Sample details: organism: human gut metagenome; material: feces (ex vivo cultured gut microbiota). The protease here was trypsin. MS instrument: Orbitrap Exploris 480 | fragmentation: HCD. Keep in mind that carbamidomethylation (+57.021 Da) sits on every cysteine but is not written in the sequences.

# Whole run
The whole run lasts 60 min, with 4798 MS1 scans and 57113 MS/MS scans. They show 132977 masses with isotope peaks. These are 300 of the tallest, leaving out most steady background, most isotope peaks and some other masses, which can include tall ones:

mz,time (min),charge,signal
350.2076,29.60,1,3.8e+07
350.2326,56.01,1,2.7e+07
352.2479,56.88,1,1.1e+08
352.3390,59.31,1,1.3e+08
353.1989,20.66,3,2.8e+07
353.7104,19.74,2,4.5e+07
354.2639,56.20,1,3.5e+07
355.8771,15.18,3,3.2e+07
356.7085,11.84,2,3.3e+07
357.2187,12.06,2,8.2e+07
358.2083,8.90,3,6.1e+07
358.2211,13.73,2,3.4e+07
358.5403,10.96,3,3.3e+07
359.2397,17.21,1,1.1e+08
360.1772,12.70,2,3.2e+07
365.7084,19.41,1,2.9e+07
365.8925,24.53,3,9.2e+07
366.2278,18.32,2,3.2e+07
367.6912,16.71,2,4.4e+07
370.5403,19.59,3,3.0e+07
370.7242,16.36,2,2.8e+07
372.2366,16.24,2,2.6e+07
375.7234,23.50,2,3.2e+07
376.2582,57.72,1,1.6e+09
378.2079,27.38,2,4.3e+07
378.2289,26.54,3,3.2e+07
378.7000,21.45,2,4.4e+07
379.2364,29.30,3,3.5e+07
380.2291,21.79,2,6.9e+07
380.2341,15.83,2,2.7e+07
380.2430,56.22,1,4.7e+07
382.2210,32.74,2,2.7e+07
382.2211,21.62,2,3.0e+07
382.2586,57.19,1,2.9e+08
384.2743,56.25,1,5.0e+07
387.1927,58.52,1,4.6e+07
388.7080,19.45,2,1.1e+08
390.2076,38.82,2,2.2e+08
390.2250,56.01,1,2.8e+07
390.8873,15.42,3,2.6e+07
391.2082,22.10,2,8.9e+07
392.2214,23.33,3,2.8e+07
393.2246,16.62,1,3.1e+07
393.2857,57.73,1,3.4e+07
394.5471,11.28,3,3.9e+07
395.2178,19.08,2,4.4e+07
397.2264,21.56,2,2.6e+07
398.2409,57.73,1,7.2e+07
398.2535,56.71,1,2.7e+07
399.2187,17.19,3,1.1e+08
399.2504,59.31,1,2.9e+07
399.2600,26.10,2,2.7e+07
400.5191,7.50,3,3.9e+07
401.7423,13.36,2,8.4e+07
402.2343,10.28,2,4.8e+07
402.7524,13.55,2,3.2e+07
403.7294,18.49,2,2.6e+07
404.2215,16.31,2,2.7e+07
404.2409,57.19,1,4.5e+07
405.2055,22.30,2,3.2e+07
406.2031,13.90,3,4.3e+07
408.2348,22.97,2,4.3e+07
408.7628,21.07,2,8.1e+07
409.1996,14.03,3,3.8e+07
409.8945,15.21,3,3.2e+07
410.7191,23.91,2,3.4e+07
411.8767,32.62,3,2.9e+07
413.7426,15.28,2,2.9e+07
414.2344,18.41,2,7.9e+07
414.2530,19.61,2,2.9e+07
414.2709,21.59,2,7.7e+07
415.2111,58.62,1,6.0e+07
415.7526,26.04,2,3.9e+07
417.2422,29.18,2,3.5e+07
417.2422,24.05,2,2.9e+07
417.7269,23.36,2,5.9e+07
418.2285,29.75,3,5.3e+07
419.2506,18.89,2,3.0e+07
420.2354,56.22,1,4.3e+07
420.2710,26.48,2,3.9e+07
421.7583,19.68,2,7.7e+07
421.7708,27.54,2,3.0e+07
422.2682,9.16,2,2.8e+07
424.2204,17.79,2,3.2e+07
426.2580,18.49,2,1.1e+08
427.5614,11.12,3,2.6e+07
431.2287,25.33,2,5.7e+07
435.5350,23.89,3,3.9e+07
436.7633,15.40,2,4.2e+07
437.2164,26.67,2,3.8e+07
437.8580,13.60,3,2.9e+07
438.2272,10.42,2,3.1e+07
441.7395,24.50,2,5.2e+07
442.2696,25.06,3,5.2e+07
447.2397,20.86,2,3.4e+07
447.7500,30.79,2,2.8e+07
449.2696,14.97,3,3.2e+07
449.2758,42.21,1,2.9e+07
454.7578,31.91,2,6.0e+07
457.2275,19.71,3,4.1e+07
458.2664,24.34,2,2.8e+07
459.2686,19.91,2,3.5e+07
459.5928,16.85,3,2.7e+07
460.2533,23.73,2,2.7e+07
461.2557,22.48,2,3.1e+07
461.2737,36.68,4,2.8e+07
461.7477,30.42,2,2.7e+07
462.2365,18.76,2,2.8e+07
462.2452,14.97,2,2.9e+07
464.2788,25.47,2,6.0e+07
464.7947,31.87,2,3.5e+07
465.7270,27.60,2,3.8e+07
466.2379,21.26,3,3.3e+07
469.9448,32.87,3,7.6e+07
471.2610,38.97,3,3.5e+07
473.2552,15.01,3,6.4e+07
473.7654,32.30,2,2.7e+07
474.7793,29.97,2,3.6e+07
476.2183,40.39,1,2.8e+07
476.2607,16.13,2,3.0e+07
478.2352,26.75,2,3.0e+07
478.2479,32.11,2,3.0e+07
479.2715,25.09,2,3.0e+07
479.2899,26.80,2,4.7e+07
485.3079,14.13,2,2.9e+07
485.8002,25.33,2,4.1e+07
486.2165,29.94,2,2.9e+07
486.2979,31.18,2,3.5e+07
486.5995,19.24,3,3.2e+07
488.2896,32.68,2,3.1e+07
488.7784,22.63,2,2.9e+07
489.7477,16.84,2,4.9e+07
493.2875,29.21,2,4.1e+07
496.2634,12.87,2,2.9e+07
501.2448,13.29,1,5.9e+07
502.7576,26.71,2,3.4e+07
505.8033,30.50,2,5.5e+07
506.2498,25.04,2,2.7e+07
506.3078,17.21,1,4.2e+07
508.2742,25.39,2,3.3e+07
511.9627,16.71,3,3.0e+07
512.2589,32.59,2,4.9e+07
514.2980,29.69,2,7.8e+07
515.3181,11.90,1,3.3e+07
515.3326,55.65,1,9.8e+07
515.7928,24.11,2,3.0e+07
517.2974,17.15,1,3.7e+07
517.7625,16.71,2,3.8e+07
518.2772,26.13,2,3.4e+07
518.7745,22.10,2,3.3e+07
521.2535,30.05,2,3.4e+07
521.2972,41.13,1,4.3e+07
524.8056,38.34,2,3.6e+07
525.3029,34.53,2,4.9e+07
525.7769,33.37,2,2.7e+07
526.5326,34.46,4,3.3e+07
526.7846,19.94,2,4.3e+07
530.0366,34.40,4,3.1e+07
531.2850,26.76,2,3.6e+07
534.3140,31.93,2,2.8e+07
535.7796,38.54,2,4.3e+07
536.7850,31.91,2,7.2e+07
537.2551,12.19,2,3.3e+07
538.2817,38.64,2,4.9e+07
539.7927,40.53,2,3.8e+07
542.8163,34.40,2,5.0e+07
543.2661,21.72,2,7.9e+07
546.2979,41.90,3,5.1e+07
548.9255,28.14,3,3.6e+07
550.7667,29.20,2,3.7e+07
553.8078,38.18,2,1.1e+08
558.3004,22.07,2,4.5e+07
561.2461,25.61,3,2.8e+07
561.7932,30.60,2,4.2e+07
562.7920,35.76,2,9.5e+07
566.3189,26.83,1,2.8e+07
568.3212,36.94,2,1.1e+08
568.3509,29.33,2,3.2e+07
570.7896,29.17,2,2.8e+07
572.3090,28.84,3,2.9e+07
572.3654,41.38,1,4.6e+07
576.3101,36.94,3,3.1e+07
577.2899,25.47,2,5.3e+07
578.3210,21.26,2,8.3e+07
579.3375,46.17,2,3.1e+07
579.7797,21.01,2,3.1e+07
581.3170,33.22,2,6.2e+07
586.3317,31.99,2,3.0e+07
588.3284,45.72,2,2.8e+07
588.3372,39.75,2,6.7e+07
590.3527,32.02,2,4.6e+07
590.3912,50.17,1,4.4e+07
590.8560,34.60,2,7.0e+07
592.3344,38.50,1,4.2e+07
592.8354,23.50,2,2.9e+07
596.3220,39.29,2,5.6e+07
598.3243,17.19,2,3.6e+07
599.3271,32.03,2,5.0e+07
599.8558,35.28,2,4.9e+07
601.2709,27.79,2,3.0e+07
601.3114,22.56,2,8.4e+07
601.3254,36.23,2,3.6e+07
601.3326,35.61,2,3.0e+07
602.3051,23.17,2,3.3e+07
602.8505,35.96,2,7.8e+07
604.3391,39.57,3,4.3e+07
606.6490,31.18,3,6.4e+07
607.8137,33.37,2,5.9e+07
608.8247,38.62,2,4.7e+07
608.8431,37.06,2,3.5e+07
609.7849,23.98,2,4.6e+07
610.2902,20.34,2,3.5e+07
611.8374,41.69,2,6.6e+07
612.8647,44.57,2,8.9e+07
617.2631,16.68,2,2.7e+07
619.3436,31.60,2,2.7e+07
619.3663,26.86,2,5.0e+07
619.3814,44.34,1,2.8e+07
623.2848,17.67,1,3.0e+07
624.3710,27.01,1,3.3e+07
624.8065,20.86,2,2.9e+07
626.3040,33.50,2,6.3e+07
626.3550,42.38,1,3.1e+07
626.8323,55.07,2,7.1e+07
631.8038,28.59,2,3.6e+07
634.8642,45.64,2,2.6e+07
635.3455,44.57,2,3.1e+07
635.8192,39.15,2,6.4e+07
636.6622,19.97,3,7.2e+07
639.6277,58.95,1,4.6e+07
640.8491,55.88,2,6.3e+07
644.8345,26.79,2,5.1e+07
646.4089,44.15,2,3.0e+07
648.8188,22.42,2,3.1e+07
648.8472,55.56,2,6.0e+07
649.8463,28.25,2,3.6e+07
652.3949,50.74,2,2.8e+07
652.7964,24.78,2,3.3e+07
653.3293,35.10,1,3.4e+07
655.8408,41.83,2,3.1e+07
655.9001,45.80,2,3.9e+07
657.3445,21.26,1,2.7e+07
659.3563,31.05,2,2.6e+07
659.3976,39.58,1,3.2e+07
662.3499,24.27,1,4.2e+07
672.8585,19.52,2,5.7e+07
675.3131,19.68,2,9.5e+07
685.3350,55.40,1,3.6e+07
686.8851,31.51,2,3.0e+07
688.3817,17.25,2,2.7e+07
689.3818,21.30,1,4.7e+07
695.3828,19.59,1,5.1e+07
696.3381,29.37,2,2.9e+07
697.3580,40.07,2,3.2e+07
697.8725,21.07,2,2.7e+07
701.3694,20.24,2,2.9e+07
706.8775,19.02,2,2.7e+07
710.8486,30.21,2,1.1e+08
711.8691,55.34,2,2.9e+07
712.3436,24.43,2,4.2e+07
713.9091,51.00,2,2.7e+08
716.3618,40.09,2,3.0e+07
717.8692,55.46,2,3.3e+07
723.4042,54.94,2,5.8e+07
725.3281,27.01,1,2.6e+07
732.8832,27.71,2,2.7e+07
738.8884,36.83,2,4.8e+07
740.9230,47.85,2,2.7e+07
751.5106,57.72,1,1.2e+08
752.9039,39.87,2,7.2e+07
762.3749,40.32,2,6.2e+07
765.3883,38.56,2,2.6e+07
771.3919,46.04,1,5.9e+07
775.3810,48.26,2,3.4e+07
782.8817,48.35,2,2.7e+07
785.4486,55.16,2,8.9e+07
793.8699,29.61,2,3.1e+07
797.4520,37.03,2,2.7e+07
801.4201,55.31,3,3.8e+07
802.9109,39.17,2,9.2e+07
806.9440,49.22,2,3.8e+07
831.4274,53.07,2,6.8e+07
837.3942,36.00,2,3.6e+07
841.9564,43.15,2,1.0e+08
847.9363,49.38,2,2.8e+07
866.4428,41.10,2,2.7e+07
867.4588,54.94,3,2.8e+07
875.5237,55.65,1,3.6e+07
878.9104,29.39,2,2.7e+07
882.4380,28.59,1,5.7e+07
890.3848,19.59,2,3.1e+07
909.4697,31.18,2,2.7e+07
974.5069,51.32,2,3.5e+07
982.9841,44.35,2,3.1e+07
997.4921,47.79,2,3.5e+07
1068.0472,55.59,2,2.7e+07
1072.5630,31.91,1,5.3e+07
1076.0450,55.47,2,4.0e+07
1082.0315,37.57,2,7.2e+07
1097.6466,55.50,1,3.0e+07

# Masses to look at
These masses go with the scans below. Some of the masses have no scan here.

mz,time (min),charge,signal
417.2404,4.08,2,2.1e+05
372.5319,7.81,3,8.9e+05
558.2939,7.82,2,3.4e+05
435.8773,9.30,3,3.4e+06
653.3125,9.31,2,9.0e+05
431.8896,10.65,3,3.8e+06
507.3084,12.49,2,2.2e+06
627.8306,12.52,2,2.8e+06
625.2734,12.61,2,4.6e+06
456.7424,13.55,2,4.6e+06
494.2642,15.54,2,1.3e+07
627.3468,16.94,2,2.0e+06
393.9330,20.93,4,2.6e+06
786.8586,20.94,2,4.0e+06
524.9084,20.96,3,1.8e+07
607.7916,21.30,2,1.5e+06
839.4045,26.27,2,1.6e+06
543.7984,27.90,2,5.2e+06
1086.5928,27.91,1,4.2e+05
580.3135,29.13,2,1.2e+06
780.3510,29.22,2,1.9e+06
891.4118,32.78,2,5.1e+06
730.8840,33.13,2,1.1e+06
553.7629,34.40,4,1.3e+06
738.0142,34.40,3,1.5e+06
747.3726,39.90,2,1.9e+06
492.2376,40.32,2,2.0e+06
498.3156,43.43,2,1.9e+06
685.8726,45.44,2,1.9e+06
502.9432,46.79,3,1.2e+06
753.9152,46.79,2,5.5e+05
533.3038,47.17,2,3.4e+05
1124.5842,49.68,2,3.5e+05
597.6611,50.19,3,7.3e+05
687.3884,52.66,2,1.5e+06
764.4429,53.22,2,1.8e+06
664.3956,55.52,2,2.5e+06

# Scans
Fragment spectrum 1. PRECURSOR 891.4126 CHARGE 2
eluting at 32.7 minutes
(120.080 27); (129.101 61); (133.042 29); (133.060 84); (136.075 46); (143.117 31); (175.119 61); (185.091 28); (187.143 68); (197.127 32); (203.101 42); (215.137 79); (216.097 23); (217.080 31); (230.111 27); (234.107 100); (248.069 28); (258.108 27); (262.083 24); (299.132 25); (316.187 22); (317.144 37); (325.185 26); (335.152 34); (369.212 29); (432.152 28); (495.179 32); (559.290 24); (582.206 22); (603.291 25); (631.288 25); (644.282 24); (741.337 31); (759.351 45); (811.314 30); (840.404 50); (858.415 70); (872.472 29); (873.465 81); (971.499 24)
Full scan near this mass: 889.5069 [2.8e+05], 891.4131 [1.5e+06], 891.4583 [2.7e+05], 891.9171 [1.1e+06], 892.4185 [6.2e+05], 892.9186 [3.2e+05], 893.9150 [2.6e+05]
Top hit: TLTAEDQVISAASCTTN
Estimated confidence: 99%
Ion assignments: 133.060 is y1; 234.107 is y2; 335.152 is y3; 495.179 is y4; 582.206 is y5; 811.314 is y8; 215.137 is b2; 316.187 is b3; 631.288 is b6; 759.351 is b7; 858.415 is b8; 971.499 is b9; 216.097 is y2-H2O; 217.080 is y2-NH3; 317.144 is y3-H2O; 197.127 is b2-H2O; 369.212 is b4-H2O; 741.337 is b7-H2O; 840.404 is b8-H2O; 187.143 is a2; 603.291 is a6; 185.091 is TT-H2O internal; 203.101 is TT internal; 230.111 is SAA internal; 248.069 is SC internal; 262.083 is CT internal; 133.042 is imm. C(cam)

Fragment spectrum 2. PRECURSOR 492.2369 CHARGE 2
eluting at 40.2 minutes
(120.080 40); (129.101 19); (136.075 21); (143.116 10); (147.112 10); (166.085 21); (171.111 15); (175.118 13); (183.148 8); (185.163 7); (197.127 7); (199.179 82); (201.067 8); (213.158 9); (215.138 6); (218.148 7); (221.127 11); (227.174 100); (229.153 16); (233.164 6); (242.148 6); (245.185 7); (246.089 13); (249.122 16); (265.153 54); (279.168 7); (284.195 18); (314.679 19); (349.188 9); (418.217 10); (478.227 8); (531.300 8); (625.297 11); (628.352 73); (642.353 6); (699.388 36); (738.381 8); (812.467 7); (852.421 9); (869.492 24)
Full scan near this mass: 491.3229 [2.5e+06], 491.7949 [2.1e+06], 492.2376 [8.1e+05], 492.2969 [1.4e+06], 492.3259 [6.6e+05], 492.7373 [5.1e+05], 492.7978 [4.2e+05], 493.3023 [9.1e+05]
Top hit: MNLFEMAK
Estimated confidence: 90%
Ion assignments: 147.112 is y1; 218.148 is y2; 349.188 is y3; 478.227 is y4; 625.297 is y5; 738.381 is y6; 852.421 is y7; 246.089 is b2; 129.101 is y1-H2O; 120.080 is imm. F

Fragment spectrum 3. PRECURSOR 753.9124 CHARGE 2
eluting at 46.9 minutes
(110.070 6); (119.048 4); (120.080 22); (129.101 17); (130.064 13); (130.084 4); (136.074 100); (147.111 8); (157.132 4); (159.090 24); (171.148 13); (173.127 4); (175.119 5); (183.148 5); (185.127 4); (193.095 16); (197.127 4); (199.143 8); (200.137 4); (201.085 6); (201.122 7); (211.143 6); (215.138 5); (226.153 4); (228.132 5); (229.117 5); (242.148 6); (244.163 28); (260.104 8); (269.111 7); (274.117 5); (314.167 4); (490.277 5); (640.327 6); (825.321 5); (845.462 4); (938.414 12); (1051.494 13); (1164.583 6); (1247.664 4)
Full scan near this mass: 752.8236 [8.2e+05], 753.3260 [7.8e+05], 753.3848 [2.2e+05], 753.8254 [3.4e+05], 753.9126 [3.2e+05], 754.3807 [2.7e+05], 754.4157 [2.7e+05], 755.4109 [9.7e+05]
Top hit: DSGHELDALLLVPK
Estimated confidence: 90%
Ion assignments: 147.111 is y1; 244.163 is y2; 825.321 is b8; 938.414 is b9; 1051.494 is b10; 1164.583 is b11; 129.101 is y1-H2O; 130.084 is y1-NH3; 226.153 is y2-H2O; 110.070 is imm. H

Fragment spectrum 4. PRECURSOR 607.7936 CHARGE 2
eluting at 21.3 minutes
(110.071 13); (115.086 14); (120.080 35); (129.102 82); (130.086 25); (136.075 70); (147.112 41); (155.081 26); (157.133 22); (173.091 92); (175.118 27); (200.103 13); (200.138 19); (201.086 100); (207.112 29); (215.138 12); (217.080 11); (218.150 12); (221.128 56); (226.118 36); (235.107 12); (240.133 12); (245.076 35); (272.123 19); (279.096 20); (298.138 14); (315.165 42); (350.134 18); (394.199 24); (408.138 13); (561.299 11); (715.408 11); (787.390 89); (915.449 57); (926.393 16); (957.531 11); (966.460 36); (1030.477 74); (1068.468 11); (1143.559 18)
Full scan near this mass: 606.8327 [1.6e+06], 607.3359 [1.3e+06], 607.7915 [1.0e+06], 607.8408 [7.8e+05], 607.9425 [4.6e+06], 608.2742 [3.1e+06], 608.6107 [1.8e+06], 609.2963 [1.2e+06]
Top hit: TFGFSRDDAAK
Estimated confidence: 80%
Ion assignments: 147.112 is y1; 218.150 is y2; 966.460 is y9; 926.393 is b8; 1068.468 is b10; 129.102 is y1-H2O; 130.086 is y1-NH3; 200.138 is y2-H2O; 221.128 is a2; 120.080 is imm. F

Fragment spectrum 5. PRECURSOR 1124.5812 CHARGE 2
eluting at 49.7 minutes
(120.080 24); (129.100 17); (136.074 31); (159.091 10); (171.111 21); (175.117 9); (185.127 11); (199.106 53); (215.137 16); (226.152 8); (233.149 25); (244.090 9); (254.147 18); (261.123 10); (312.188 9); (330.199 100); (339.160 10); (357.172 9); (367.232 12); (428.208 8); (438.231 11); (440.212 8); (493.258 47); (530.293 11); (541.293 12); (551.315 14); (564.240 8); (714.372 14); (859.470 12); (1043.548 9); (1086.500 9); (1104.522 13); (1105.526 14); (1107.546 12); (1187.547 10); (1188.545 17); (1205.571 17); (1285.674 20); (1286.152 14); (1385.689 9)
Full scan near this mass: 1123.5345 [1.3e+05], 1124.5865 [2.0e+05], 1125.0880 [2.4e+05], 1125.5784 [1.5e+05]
Top hit: AIENLTQGNYTPSPGVIYPTL
Estimated confidence: 90%
Ion assignments: 233.149 is y2; 330.199 is y3; 493.258 is y4; 185.127 is b2; 428.208 is b4; 541.293 is b5; 1104.522 is b10; 1205.571 is b11; 215.137 is y2-H2O; 312.188 is y3-H2O; 1187.547 is b11-H2O; 1188.545 is b11-NH3; 171.111 is TP-CO internal; 199.106 is TP internal; 244.090 is EN internal; 254.147 is PGV internal; 261.123 is YP internal; 357.172 is IEN internal; 367.232 is PGVI internal; 438.231 is PSPGV internal; 530.293 is PGVIY internal; 551.315 is PSPGVI internal; 136.074 is imm. Y; 1105.526 is b10 iso1

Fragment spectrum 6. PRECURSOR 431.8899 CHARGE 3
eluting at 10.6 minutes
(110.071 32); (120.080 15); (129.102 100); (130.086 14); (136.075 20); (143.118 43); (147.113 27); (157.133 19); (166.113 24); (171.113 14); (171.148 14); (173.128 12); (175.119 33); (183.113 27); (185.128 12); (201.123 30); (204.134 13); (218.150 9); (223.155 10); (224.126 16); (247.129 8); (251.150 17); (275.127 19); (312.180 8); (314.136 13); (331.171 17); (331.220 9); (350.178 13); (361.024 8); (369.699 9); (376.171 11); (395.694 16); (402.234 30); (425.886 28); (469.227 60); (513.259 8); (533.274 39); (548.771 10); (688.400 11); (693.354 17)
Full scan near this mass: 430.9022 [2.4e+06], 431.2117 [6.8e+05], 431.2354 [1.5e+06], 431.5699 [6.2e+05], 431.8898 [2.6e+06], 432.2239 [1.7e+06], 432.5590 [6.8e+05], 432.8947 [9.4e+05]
Top hit: EVKFESQDRR
Estimated confidence: 99%
Ion assignments: 175.119 is y1; 331.220 is y2; 166.113 is y2++; 331.171 is y5++; 395.694 is y6++; 469.227 is y7++; 533.274 is y8++; 201.123 is a2; 425.886 is precursor-H2O+++; 120.080 is imm. F

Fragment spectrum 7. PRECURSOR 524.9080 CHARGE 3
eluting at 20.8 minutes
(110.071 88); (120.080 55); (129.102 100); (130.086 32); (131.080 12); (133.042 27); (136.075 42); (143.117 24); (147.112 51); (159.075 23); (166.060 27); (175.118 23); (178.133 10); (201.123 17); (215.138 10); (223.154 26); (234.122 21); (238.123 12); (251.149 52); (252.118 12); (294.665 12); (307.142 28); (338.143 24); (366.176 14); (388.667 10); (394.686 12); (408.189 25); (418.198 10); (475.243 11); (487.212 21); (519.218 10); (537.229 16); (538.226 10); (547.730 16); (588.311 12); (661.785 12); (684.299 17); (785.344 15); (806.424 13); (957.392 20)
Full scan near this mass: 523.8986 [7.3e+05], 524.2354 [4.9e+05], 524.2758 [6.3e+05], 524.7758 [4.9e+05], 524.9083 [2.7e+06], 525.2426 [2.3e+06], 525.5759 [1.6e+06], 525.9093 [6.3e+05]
Top hit: LHLDHGDTFETCK
Estimated confidence: 99%
Ion assignments: 147.112 is y1; 307.142 is y2; 408.189 is y3; 537.229 is y4; 684.299 is y5; 785.344 is y6; 957.392 is y8; 547.730 is y9++; 661.785 is y11++; 487.212 is y12+++; 251.149 is b2; 394.686 is b7++; 129.102 is y1-H2O; 130.086 is y1-NH3; 519.218 is y4-H2O; 223.154 is a2; 366.176 is HLD internal; 110.071 is imm. H; 120.080 is imm. F; 133.042 is imm. C(cam)

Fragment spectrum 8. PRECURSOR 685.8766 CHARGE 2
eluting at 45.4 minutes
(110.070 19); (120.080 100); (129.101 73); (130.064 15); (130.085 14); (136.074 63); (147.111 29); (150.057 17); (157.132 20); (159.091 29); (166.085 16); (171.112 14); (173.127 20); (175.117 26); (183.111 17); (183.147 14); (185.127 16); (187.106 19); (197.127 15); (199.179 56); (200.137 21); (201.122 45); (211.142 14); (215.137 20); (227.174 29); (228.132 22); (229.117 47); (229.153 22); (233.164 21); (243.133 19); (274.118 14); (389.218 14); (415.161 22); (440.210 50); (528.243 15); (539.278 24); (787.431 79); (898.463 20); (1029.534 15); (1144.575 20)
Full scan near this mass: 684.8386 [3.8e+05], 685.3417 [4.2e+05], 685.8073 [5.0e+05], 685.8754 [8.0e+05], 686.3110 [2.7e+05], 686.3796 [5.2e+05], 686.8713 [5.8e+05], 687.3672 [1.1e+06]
Top hit: IDLNQPMADILK
Estimated confidence: 90%
Ion assignments: 147.111 is y1; 787.431 is y7; 1029.534 is y9; 229.117 is b2; 129.101 is y1-H2O; 130.085 is y1-NH3; 898.463 is y8-NH3; 201.122 is a2

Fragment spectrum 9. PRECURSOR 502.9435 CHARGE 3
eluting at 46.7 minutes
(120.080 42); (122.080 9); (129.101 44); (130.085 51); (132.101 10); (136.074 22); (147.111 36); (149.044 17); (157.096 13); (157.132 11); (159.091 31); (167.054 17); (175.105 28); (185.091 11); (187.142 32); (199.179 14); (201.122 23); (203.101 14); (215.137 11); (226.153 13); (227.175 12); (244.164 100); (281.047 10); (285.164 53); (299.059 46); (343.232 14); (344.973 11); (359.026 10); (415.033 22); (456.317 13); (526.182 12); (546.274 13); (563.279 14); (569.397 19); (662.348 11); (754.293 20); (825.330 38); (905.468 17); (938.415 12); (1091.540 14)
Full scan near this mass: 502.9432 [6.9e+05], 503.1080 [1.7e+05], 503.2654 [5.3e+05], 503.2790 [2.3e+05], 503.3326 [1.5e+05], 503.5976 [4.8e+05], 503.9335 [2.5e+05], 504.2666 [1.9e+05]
The same neutral mass as scan 3, in a different charge state and at about the same time. Shared peaks include that scan's b8, b9, y1 and y2.
Top hit: DSGHELDALLLVPK
Estimated confidence: 99%
Ion assignments: 147.111 is y1; 244.164 is y2; 343.232 is y3; 456.317 is y4; 569.397 is y5; 526.182 is b5; 754.293 is b7; 825.330 is b8; 938.415 is b9; 129.101 is y1-H2O; 130.085 is y1-NH3; 226.153 is y2-H2O

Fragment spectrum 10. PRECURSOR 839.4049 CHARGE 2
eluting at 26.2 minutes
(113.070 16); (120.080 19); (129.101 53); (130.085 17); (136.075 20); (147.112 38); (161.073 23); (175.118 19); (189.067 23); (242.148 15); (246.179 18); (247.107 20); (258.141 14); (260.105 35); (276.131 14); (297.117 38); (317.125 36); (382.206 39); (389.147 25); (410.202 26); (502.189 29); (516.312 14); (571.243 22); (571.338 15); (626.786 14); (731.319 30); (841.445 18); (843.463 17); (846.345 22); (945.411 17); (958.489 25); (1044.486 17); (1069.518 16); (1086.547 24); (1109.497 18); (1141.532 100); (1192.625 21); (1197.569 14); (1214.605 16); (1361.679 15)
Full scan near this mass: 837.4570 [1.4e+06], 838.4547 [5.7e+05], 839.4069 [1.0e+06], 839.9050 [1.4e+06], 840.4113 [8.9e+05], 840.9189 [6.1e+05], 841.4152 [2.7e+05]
Top hit: GMQFQQDAQQQLQK
Estimated confidence: 99%
Ion assignments: 147.112 is y1; 516.312 is y4; 843.463 is y7; 958.489 is y8; 1086.547 is y9; 1214.605 is y10; 1361.679 is y11; 189.067 is b2; 317.125 is b3; 129.101 is y1-H2O; 130.085 is y1-NH3; 258.141 is y2-NH3; 1069.518 is y9-NH3; 1197.569 is y10-NH3; 161.073 is a2; 120.080 is imm. F

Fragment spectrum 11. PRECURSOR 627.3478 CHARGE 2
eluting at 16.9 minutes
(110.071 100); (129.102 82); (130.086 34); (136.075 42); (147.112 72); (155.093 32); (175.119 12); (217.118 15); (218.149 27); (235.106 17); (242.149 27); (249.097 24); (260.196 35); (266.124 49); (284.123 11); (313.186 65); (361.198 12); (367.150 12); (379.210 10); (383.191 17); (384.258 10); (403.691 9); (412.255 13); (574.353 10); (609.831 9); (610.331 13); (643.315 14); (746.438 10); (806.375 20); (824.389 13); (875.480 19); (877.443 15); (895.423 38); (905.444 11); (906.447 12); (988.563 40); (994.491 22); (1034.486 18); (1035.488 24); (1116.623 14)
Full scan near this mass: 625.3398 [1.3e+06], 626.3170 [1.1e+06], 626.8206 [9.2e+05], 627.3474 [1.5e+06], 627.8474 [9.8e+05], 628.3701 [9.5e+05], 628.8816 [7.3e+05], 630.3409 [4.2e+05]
Top hit: HQIETASGAVLK
Estimated confidence: 99%
Ion assignments: 147.112 is y1; 260.196 is y2; 574.353 is y6; 746.438 is y8; 875.480 is y9; 988.563 is y10; 1116.623 is y11; 266.124 is b2; 379.210 is b3; 824.389 is b8; 895.423 is b9; 994.491 is b10; 129.102 is y1-H2O; 130.086 is y1-NH3; 249.097 is b2-NH3; 361.198 is b3-H2O; 806.375 is b8-H2O; 403.691 is b8-H2O++; 242.149 is QI internal; 110.071 is imm. H

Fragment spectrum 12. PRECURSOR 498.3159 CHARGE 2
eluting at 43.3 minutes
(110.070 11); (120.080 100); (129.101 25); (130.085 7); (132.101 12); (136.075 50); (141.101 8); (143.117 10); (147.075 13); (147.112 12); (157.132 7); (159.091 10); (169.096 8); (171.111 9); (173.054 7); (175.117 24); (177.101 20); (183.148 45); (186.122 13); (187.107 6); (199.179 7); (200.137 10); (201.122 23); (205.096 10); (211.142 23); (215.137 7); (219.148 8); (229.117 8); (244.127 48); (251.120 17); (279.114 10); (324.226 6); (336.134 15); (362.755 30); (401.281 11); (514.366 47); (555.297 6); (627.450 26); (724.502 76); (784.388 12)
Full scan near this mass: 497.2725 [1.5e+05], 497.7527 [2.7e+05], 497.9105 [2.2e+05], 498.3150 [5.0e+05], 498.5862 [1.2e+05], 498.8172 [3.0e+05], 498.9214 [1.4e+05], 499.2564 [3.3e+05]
Top hit: GDVPLLIIR
Estimated confidence: 99%
Ion assignments: 175.117 is y1; 401.281 is y3; 514.366 is y4; 627.450 is y5; 724.502 is y6; 362.755 is y6++; 173.054 is b2; 244.127 is a3; 324.226 is PLL internal

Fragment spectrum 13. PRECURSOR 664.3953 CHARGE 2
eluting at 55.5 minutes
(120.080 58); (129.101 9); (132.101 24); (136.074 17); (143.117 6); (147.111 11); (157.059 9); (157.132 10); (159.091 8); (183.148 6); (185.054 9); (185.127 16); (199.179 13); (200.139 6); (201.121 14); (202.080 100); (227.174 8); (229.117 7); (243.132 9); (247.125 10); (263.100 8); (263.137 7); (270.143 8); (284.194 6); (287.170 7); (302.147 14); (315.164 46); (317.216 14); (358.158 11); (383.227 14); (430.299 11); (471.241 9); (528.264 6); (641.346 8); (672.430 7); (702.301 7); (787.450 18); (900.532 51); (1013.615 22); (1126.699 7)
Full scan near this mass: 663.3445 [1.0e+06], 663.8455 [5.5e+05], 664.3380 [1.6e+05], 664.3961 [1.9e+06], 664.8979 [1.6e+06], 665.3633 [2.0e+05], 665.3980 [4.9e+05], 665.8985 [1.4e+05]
Top hit: SNLILDEILGIK
Estimated confidence: 99%
Ion assignments: 147.111 is y1; 317.216 is y3; 430.299 is y4; 672.430 is y6; 787.450 is y7; 900.532 is y8; 1013.615 is y9; 1126.699 is y10; 202.080 is b2; 315.164 is b3; 129.101 is y1-H2O; 185.054 is b2-NH3; 287.170 is a3; 199.179 is LI-CO internal; 201.121 is LD-CO internal; 227.174 is LI internal; 229.117 is LD internal; 243.132 is EI internal; 284.194 is ILG internal; 358.158 is LDE internal; 471.241 is ILDE internal

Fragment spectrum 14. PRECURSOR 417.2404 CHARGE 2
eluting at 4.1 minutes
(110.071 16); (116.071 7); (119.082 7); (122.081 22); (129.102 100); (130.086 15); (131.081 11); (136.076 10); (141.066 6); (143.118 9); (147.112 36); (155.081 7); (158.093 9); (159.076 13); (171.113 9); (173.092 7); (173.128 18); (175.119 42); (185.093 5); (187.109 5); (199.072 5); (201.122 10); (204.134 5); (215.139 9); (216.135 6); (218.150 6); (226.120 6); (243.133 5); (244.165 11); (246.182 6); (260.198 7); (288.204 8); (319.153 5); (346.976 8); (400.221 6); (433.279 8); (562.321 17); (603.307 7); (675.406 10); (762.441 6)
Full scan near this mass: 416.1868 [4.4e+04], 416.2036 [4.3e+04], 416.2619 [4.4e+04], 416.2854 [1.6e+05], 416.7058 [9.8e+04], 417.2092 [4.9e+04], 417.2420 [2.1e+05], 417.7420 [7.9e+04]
Top hit: ASLEASKK
Estimated confidence: 90%
Ion assignments: 147.112 is y1; 433.279 is y4; 562.321 is y5; 675.406 is y6; 762.441 is y7; 159.076 is b2; 129.102 is y1-H2O; 130.086 is y1-NH3; 141.066 is b2-H2O; 131.081 is a2; 244.165 is a3

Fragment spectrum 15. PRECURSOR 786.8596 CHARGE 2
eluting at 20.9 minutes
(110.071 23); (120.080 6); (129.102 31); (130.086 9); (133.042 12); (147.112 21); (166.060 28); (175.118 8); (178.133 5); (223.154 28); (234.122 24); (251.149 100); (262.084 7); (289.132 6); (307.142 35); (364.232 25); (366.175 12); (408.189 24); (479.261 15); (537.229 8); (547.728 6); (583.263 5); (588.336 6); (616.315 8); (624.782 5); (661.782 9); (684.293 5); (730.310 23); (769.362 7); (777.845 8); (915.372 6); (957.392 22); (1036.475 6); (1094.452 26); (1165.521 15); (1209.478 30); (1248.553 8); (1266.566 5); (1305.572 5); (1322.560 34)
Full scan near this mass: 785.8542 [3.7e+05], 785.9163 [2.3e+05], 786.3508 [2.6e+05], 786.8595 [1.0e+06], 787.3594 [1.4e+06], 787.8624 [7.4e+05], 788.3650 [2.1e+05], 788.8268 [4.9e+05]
Same neutral mass as scan 7, at another charge and at about the same time. Shared peaks include that scan's y1, y2, y3, y4, y5, y8, y9++ and y11++.
Top hit: LHLDHGDTFETCK
Estimated confidence: 99%
Ion assignments: 147.112 is y1; 307.142 is y2; 408.189 is y3; 537.229 is y4; 684.293 is y5; 957.392 is y8; 1094.452 is y9; 547.728 is y9++; 1209.478 is y10; 1322.560 is y11; 661.782 is y11++; 730.310 is y12++; 251.149 is b2; 364.232 is b3; 479.261 is b4; 616.315 is b5; 1036.475 is b9; 1165.521 is b10; 583.263 is b10++; 1266.566 is b11; 129.102 is y1-H2O; 130.086 is y1-NH3; 289.132 is y2-H2O; 1248.553 is b11-H2O; 624.782 is b11-H2O++; 223.154 is a2; 777.845 is precursor-H2O++; 262.084 is TC internal; 366.175 is HLD internal; 110.071 is imm. H; 120.080 is imm. F; 133.042 is imm. C(cam)

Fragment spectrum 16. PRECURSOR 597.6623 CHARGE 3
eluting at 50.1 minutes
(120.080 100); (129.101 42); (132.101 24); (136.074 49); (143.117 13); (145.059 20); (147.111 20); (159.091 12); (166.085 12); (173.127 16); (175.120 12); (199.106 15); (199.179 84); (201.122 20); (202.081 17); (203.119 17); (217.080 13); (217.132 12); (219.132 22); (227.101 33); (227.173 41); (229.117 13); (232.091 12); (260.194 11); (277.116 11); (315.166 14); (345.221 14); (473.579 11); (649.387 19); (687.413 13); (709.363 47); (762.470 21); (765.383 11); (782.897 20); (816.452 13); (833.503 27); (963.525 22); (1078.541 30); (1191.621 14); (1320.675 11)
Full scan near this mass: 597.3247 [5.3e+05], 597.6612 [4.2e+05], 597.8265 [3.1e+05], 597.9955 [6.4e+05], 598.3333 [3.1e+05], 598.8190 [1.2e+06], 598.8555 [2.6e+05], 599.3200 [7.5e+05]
Top hit: IIFPEIDFEKVDAVR
Estimated confidence: 99%
Ion assignments: 175.120 is y1; 345.221 is y3; 687.413 is y6; 816.452 is y7; 963.525 is y8; 1078.541 is y9; 1191.621 is y10; 1320.675 is y11; 709.363 is y12++; 782.897 is y13++; 227.173 is b2; 199.179 is a2; 199.106 is PE-CO internal; 201.122 is ID-CO internal; 227.101 is PE internal; 229.117 is ID internal; 277.116 is FE internal; 120.080 is imm. F

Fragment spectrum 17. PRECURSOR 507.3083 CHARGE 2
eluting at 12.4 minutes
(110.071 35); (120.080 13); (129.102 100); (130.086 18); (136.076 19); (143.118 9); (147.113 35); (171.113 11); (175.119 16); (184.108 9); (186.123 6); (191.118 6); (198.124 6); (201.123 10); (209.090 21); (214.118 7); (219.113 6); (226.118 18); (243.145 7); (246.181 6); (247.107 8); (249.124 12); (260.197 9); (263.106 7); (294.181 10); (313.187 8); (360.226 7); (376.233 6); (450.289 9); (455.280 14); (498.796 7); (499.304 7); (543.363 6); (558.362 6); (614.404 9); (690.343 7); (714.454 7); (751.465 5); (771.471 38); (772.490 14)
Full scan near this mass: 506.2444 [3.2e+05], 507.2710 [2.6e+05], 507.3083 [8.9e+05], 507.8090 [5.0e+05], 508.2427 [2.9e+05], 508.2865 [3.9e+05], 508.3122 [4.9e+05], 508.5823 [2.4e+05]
Top hit: NKGGVVVNVK
Estimated confidence: 99%
Ion assignments: 147.113 is y1; 246.181 is y2; 360.226 is y3; 558.362 is y5; 714.454 is y7; 771.471 is y8; 450.289 is y9++; 243.145 is b2; 129.102 is y1-H2O; 130.086 is y1-NH3; 226.118 is b2-NH3; 498.796 is precursor-NH3++; 214.118 is GGV internal; 313.187 is VVN internal

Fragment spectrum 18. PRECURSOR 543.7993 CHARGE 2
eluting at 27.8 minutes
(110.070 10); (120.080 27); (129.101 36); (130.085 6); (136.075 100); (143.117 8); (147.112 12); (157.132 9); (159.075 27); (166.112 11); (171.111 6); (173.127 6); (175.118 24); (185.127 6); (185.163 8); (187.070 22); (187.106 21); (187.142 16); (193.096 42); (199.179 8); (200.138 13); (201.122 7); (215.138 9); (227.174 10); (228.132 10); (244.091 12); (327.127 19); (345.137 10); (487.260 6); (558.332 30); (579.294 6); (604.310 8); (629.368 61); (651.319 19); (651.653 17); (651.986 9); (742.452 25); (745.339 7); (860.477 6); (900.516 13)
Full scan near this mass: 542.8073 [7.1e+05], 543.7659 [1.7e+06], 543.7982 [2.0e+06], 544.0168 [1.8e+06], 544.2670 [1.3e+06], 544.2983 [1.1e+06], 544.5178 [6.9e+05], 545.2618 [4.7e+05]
Top hit: DAGTIAGLNVR
Estimated confidence: 99%
Ion assignments: 175.118 is y1; 558.332 is y5; 629.368 is y6; 742.452 is y7; 900.516 is y9; 187.070 is b2; 244.091 is b3; 345.137 is b4; 327.127 is b4-H2O; 159.075 is a2

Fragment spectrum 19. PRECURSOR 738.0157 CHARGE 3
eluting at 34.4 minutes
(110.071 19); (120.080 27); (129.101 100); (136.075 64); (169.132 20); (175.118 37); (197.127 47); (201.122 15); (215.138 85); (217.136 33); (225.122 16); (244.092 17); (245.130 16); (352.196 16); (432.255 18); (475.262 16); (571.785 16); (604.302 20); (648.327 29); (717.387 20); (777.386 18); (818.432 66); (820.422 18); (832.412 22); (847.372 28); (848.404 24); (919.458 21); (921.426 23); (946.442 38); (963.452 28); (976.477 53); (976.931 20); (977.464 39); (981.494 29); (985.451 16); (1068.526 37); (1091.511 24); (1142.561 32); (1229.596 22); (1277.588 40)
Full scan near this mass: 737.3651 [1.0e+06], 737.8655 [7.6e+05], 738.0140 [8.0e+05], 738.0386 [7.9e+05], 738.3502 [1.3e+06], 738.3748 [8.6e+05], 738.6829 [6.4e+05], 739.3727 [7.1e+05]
Top hit: EIQDSAYKWQMDIEKGDR
Estimated confidence: 99%
Ion assignments: 175.118 is y1; 475.262 is y4; 604.302 is y5; 717.387 is y6; 832.412 is y7; 963.452 is y8; 1091.511 is y9; 1277.588 is y10; 921.426 is y15++; 985.451 is y16++; 976.931 is y16-NH3++; 225.122 is b2-H2O; 215.138 is a2; 136.075 is imm. Y
Probable second peptide in the scan: TLHPDNVAAGPASYGLTDSLGR (3+), giving 352.196 is b3; 432.255 is y4; 648.327 is y6; 777.386 is b7; 818.432 is y8; 919.458 is b9; 976.477 is b10; 981.494 is y9; 1068.526 is y10

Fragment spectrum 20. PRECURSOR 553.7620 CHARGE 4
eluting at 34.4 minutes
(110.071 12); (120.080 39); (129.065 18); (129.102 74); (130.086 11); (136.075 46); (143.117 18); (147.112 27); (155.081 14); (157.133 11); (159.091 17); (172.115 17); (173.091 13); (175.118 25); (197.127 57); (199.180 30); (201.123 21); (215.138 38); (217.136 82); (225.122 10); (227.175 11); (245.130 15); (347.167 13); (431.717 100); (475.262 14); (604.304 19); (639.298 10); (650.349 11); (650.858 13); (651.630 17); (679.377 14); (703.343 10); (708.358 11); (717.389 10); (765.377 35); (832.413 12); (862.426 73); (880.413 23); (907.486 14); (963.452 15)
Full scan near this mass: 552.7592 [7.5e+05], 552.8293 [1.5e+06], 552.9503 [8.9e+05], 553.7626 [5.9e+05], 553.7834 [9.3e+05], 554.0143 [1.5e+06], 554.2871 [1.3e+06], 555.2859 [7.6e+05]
The same neutral mass as scan 19, in a different charge state and at about the same time. The peaks in common include scan 19's y1, y4, y5, y6, y7 and y8.
Top hit: EIQDSAYKWQMDIEKGDR
Estimated confidence: 99%
Ion assignments: 175.118 is y1; 347.167 is y3; 475.262 is y4; 159.091 is y4+++; 604.304 is y5; 717.389 is y6; 832.413 is y7; 963.452 is y8; 639.298 is y10++; 703.343 is y11++; 225.122 is b2-H2O; 215.138 is a2; 136.075 is imm. Y

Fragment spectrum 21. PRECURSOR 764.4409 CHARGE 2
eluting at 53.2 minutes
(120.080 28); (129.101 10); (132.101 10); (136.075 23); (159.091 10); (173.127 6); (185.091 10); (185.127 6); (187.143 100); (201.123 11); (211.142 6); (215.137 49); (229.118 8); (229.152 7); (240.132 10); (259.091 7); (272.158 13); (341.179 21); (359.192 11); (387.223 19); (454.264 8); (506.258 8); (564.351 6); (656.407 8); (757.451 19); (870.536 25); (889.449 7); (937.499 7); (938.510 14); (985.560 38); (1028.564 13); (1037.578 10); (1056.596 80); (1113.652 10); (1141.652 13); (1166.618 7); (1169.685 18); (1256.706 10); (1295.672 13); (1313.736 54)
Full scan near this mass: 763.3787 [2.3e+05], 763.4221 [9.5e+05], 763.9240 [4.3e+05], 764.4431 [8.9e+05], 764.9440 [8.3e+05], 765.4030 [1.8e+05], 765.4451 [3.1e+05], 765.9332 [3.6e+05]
Top hit: TLGSIADLTRLPSAL
Estimated confidence: 99%
Ion assignments: 132.101 is y1; 387.223 is y4; 656.407 is y6; 757.451 is y7; 870.536 is y8; 985.560 is y9; 1056.596 is y10; 1169.685 is y11; 1256.706 is y12; 1313.736 is y13; 215.137 is b2; 272.158 is b3; 359.192 is b4; 1028.564 is b10; 1141.652 is b11; 185.127 is y2-H2O; 341.179 is b4-H2O; 454.264 is b5-H2O; 187.143 is a2; 1113.652 is a11; 173.127 is SI-CO internal; 185.091 is PS internal; 201.123 is SI internal; 211.142 is LP internal; 229.118 is DL internal

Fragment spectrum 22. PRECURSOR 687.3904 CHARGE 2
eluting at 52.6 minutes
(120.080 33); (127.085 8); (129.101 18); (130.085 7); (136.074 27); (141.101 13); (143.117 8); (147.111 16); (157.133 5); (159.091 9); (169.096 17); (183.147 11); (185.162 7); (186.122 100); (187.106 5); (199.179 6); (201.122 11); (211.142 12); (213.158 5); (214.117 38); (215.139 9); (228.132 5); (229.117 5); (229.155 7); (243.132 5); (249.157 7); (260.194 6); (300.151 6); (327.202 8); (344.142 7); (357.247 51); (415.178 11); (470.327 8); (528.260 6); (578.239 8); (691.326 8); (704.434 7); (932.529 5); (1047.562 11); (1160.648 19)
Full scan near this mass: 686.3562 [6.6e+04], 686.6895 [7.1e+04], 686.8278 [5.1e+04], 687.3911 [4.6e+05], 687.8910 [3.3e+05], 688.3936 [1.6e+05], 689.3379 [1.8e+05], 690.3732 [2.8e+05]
Top hit: NVLDDLAYIPIK
Estimated confidence: 99%
Ion assignments: 147.111 is y1; 260.194 is y2; 357.247 is y3; 470.327 is y4; 704.434 is y6; 932.529 is y8; 1047.562 is y9; 1160.648 is y10; 214.117 is b2; 327.202 is b3; 129.101 is y1-H2O; 130.085 is y1-NH3; 186.122 is a2; 183.147 is IP-CO internal; 185.162 is VL-CO internal; 201.122 is LD-CO internal; 211.142 is IP internal; 213.158 is VL internal; 229.117 is LD internal; 300.151 is DLA internal; 344.142 is LDD internal; 415.178 is DDLA internal; 136.074 is imm. Y

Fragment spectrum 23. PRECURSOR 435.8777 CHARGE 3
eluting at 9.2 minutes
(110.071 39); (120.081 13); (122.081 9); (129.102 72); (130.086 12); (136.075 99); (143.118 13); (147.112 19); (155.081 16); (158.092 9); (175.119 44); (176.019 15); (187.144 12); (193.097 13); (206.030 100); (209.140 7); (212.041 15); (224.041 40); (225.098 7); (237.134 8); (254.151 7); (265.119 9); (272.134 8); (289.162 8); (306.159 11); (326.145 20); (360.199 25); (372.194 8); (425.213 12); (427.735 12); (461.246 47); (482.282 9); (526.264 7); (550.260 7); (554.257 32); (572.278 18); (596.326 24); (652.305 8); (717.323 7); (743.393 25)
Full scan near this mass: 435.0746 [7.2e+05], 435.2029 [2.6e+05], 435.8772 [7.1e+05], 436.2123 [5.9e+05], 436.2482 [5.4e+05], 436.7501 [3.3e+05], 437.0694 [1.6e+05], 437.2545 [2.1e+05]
Top hit: TSHVEYQTANR
Estimated confidence: 99%
Ion assignments: 175.119 is y1; 289.162 is y2; 360.199 is y3; 461.246 is y4; 326.145 is b3; 425.213 is b4; 554.257 is b5; 717.323 is b6; 158.092 is y1-NH3; 272.134 is y2-NH3; 572.278 is y5-NH3; 526.264 is a5; 209.140 is HV-CO internal; 225.098 is SH internal; 237.134 is HV internal; 110.071 is imm. H; 136.075 is imm. Y

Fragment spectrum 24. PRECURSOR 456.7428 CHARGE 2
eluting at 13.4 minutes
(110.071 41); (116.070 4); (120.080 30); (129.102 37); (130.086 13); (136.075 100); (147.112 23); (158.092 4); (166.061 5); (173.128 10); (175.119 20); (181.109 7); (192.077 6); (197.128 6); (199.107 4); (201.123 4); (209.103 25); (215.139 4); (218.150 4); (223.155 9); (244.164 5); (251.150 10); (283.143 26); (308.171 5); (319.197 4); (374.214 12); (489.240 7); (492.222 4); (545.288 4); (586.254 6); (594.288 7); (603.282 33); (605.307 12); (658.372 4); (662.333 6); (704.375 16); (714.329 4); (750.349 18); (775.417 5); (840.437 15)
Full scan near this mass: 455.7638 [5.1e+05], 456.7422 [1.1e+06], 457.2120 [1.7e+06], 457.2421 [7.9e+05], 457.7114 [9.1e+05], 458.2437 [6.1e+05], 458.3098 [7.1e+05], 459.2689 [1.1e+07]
Top hit: HLDIDTAK
Estimated confidence: 99%
Ion assignments: 147.112 is y1; 218.150 is y2; 319.197 is y3; 662.333 is y6; 775.417 is y7; 251.150 is b2; 594.288 is b5; 129.102 is y1-H2O; 130.086 is y1-NH3; 201.123 is y2-NH3; 209.103 is y4-NH3++; 223.155 is a2; 110.071 is imm. H

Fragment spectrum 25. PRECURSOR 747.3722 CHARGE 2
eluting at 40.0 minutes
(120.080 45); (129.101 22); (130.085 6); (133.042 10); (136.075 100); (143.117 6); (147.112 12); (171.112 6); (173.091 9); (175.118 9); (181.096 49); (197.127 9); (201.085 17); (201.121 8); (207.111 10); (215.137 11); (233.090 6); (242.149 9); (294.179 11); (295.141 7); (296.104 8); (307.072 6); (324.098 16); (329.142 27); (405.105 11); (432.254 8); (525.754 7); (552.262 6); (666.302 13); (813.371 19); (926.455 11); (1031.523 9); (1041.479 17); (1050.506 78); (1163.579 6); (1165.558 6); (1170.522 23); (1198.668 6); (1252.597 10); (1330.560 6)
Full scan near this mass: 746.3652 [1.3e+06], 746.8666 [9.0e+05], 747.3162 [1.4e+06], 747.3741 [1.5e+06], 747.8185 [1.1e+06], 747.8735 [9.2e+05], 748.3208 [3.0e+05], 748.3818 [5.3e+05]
Top hit: AGLSDPNRPYGSFL
Estimated confidence: 35%
Runners-up: QLEEEELLSEFK (10%)
Ion assignments, taking the likeliest candidate: 1165.558 is y10; 1252.597 is y11; 242.149 is b3; 120.080 is imm. F; 136.075 is imm. Y

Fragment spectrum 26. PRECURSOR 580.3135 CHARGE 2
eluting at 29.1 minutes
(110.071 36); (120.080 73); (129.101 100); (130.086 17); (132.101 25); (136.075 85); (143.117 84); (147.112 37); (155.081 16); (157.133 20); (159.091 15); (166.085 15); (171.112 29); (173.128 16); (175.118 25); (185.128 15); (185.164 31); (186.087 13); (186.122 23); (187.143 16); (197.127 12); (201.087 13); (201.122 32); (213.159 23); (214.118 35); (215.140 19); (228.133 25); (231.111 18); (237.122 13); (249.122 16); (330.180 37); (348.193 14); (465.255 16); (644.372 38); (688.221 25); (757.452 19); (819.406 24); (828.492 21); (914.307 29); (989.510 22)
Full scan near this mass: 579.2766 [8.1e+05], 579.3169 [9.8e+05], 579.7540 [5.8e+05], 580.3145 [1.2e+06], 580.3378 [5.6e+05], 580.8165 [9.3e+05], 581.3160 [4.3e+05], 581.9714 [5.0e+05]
Top hit: GIGLTAEEIEK
Estimated confidence: 90%
Ion assignments: 147.112 is y1; 819.406 is y7; 989.510 is y9; 171.112 is b2; 228.133 is b3; 129.101 is y1-H2O; 130.086 is y1-NH3; 143.117 is a2

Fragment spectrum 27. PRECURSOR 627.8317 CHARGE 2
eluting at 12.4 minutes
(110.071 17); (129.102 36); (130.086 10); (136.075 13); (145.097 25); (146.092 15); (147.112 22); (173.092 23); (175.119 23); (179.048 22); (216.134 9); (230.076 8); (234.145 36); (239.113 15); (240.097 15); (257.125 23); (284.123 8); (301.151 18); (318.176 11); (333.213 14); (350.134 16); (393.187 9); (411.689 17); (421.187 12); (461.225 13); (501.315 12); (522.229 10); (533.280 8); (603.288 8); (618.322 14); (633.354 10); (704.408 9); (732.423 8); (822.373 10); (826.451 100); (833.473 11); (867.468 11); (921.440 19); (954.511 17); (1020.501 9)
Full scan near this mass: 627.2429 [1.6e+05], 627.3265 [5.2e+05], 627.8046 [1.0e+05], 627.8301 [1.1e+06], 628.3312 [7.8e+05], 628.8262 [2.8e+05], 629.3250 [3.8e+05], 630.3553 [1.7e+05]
Top hit: TAQQPNNNIVR
Estimated confidence: 99%
Ion assignments: 175.119 is y1; 501.315 is y4; 826.451 is y7; 954.511 is y8; 173.092 is b2; 301.151 is b3; 533.280 is y9-NH3++; 284.123 is b3-NH3; 145.097 is a2

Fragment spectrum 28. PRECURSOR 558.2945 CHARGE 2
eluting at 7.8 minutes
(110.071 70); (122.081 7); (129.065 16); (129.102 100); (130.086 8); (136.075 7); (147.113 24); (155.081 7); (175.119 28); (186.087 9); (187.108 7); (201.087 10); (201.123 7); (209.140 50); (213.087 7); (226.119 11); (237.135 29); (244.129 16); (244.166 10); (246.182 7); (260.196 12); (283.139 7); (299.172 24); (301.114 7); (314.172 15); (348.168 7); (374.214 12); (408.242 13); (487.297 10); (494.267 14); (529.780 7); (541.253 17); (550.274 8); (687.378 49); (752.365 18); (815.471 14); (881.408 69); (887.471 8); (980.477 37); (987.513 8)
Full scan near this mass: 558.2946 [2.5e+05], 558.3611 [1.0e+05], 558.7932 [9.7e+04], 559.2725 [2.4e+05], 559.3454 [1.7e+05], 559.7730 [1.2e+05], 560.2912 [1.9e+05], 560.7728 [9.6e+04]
Top hit: GAGDKEAIQAR
Estimated confidence: 99%
Ion assignments: 175.119 is y1; 374.214 is y3; 487.297 is y4; 687.378 is y6; 815.471 is y7; 408.242 is y7++; 987.513 is y9; 494.267 is y9++; 529.780 is y10++; 129.065 is b2; 186.087 is b3; 301.114 is b4; 314.172 is EAI internal

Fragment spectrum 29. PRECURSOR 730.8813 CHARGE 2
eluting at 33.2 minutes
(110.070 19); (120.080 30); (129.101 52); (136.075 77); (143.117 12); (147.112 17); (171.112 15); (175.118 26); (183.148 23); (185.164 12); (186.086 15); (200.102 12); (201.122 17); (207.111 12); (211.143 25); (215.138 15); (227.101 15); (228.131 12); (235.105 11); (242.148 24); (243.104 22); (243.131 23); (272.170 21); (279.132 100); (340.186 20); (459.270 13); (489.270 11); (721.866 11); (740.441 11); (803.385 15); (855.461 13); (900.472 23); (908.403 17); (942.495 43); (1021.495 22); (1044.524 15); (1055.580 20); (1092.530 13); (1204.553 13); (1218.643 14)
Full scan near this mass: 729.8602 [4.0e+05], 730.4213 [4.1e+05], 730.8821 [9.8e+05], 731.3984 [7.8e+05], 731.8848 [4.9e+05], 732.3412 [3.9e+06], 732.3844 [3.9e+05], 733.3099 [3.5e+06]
Top hit: QNYLSDQIQVPR
Estimated confidence: 99%
Ion assignments: 175.118 is y1; 272.170 is y2; 740.441 is y6; 855.461 is y7; 942.495 is y8; 1055.580 is y9; 1218.643 is y10; 243.104 is b2; 721.866 is precursor-H2O++; 136.075 is imm. Y

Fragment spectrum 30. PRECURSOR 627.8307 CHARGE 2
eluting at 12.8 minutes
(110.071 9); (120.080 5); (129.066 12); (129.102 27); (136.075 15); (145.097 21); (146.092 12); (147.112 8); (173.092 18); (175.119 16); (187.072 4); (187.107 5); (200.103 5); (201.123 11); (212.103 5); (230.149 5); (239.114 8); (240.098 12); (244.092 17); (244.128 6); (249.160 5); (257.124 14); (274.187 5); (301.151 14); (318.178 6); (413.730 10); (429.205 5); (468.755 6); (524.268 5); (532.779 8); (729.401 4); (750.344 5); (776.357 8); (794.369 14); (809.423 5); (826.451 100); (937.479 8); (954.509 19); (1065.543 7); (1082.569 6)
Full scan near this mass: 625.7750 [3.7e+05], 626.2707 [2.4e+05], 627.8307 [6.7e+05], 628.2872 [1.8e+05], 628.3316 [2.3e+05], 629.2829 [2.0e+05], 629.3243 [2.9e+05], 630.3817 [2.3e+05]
Same precursor as scan 27 and at about the same time. Shared peaks include scan 27's b2, b3, y1, y7 and y8.
Top hit: TAQQPNNNIVR
Estimated confidence: 99%
Ion assignments: 175.119 is y1; 274.187 is y2; 729.401 is y6; 826.451 is y7; 413.730 is y7++; 954.509 is y8; 1082.569 is y9; 173.092 is b2; 301.151 is b3; 429.205 is b4; 809.423 is y7-NH3; 937.479 is y8-NH3; 1065.543 is y9-NH3; 145.097 is a2; 200.103 is AQ internal; 212.103 is PN internal; 257.124 is QQ internal

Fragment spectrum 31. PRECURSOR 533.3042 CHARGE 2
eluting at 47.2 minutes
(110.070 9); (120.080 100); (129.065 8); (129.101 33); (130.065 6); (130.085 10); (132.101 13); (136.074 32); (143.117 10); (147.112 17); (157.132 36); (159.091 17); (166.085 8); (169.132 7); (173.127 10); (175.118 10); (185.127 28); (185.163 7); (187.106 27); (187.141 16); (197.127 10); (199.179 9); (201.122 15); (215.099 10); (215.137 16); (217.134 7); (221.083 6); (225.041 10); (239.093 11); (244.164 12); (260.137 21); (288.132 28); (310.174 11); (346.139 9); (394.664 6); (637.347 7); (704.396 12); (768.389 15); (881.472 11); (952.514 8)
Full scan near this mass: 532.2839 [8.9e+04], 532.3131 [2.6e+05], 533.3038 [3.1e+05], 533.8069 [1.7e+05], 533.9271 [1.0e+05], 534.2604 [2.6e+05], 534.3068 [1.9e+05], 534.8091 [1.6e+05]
Top hit: LAIMDVLYK
Estimated confidence: 99%
Ion assignments: 147.112 is y1; 310.174 is y2; 637.347 is y5; 768.389 is y6; 881.472 is y7; 952.514 is y8; 185.127 is b2; 129.101 is y1-H2O; 130.085 is y1-NH3; 157.132 is a2; 346.139 is MDV internal; 136.074 is imm. Y

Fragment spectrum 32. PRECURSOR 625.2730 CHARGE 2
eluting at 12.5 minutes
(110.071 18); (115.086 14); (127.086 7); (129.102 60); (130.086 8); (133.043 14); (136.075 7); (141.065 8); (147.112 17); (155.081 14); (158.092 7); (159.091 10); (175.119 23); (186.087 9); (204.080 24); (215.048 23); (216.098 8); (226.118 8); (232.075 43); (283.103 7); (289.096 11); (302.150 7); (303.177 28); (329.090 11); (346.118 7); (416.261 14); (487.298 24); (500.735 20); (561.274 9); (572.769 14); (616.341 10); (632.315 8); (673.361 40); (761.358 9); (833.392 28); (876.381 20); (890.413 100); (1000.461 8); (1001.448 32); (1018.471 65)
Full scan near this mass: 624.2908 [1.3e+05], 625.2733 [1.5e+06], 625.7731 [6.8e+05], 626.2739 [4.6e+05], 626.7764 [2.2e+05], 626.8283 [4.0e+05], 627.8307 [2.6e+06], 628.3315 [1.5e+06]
Top hit: ACQGCGEALGAR
Estimated confidence: 99%
Ion assignments: 175.119 is y1; 303.177 is y3; 416.261 is y4; 487.298 is y5; 616.341 is y6; 673.361 is y7; 833.392 is y8; 890.413 is y9; 1018.471 is y10; 232.075 is b2; 158.092 is y1-NH3; 1000.461 is y10-H2O; 1001.448 is y10-NH3; 500.735 is y10-H2O++; 204.080 is a2; 186.087 is QG internal; 289.096 is CQ internal; 346.118 is CQG internal; 133.043 is imm. C(cam)

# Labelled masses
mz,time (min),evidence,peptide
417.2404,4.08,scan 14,ASLEASKK
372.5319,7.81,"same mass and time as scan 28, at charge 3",GAGDKEAIQAR
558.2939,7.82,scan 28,GAGDKEAIQAR
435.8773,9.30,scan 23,TSHVEYQTANR
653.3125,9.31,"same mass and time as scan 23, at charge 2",TSHVEYQTANR
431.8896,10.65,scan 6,EVKFESQDRR
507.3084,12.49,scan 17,NKGGVVVNVK
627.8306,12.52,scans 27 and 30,TAQQPNNNIVR
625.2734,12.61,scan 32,ACQGCGEALGAR
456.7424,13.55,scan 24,HLDIDTAK
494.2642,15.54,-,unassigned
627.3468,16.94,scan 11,HQIETASGAVLK
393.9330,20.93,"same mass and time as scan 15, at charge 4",LHLDHGDTFETCK
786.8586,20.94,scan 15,LHLDHGDTFETCK
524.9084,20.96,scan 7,LHLDHGDTFETCK
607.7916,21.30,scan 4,TFGFSRDDAAK (uncertain)
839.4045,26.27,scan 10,GMQFQQDAQQQLQK
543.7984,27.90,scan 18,DAGTIAGLNVR
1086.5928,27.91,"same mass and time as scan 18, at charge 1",DAGTIAGLNVR
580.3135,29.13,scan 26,GIGLTAEEIEK
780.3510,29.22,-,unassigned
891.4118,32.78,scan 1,TLTAEDQVISAASCTTN
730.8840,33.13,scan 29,QNYLSDQIQVPR
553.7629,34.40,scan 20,EIQDSAYKWQMDIEKGDR
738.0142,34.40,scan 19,EIQDSAYKWQMDIEKGDR
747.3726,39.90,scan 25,AGLSDPNRPYGSFL (only a guess)
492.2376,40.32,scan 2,MNLFEMAK
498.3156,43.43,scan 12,GDVPLLIIR
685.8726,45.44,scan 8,IDLNQPMADILK
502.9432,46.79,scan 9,DSGHELDALLLVPK
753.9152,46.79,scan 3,DSGHELDALLLVPK
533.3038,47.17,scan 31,LAIMDVLYK
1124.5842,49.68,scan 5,AIENLTQGNYTPSPGVIYPTL
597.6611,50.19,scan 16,IIFPEIDFEKVDAVR
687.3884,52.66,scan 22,NVLDDLAYIPIK
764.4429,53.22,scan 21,TLGSIADLTRLPSAL
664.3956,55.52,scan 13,SNLILDEILGIK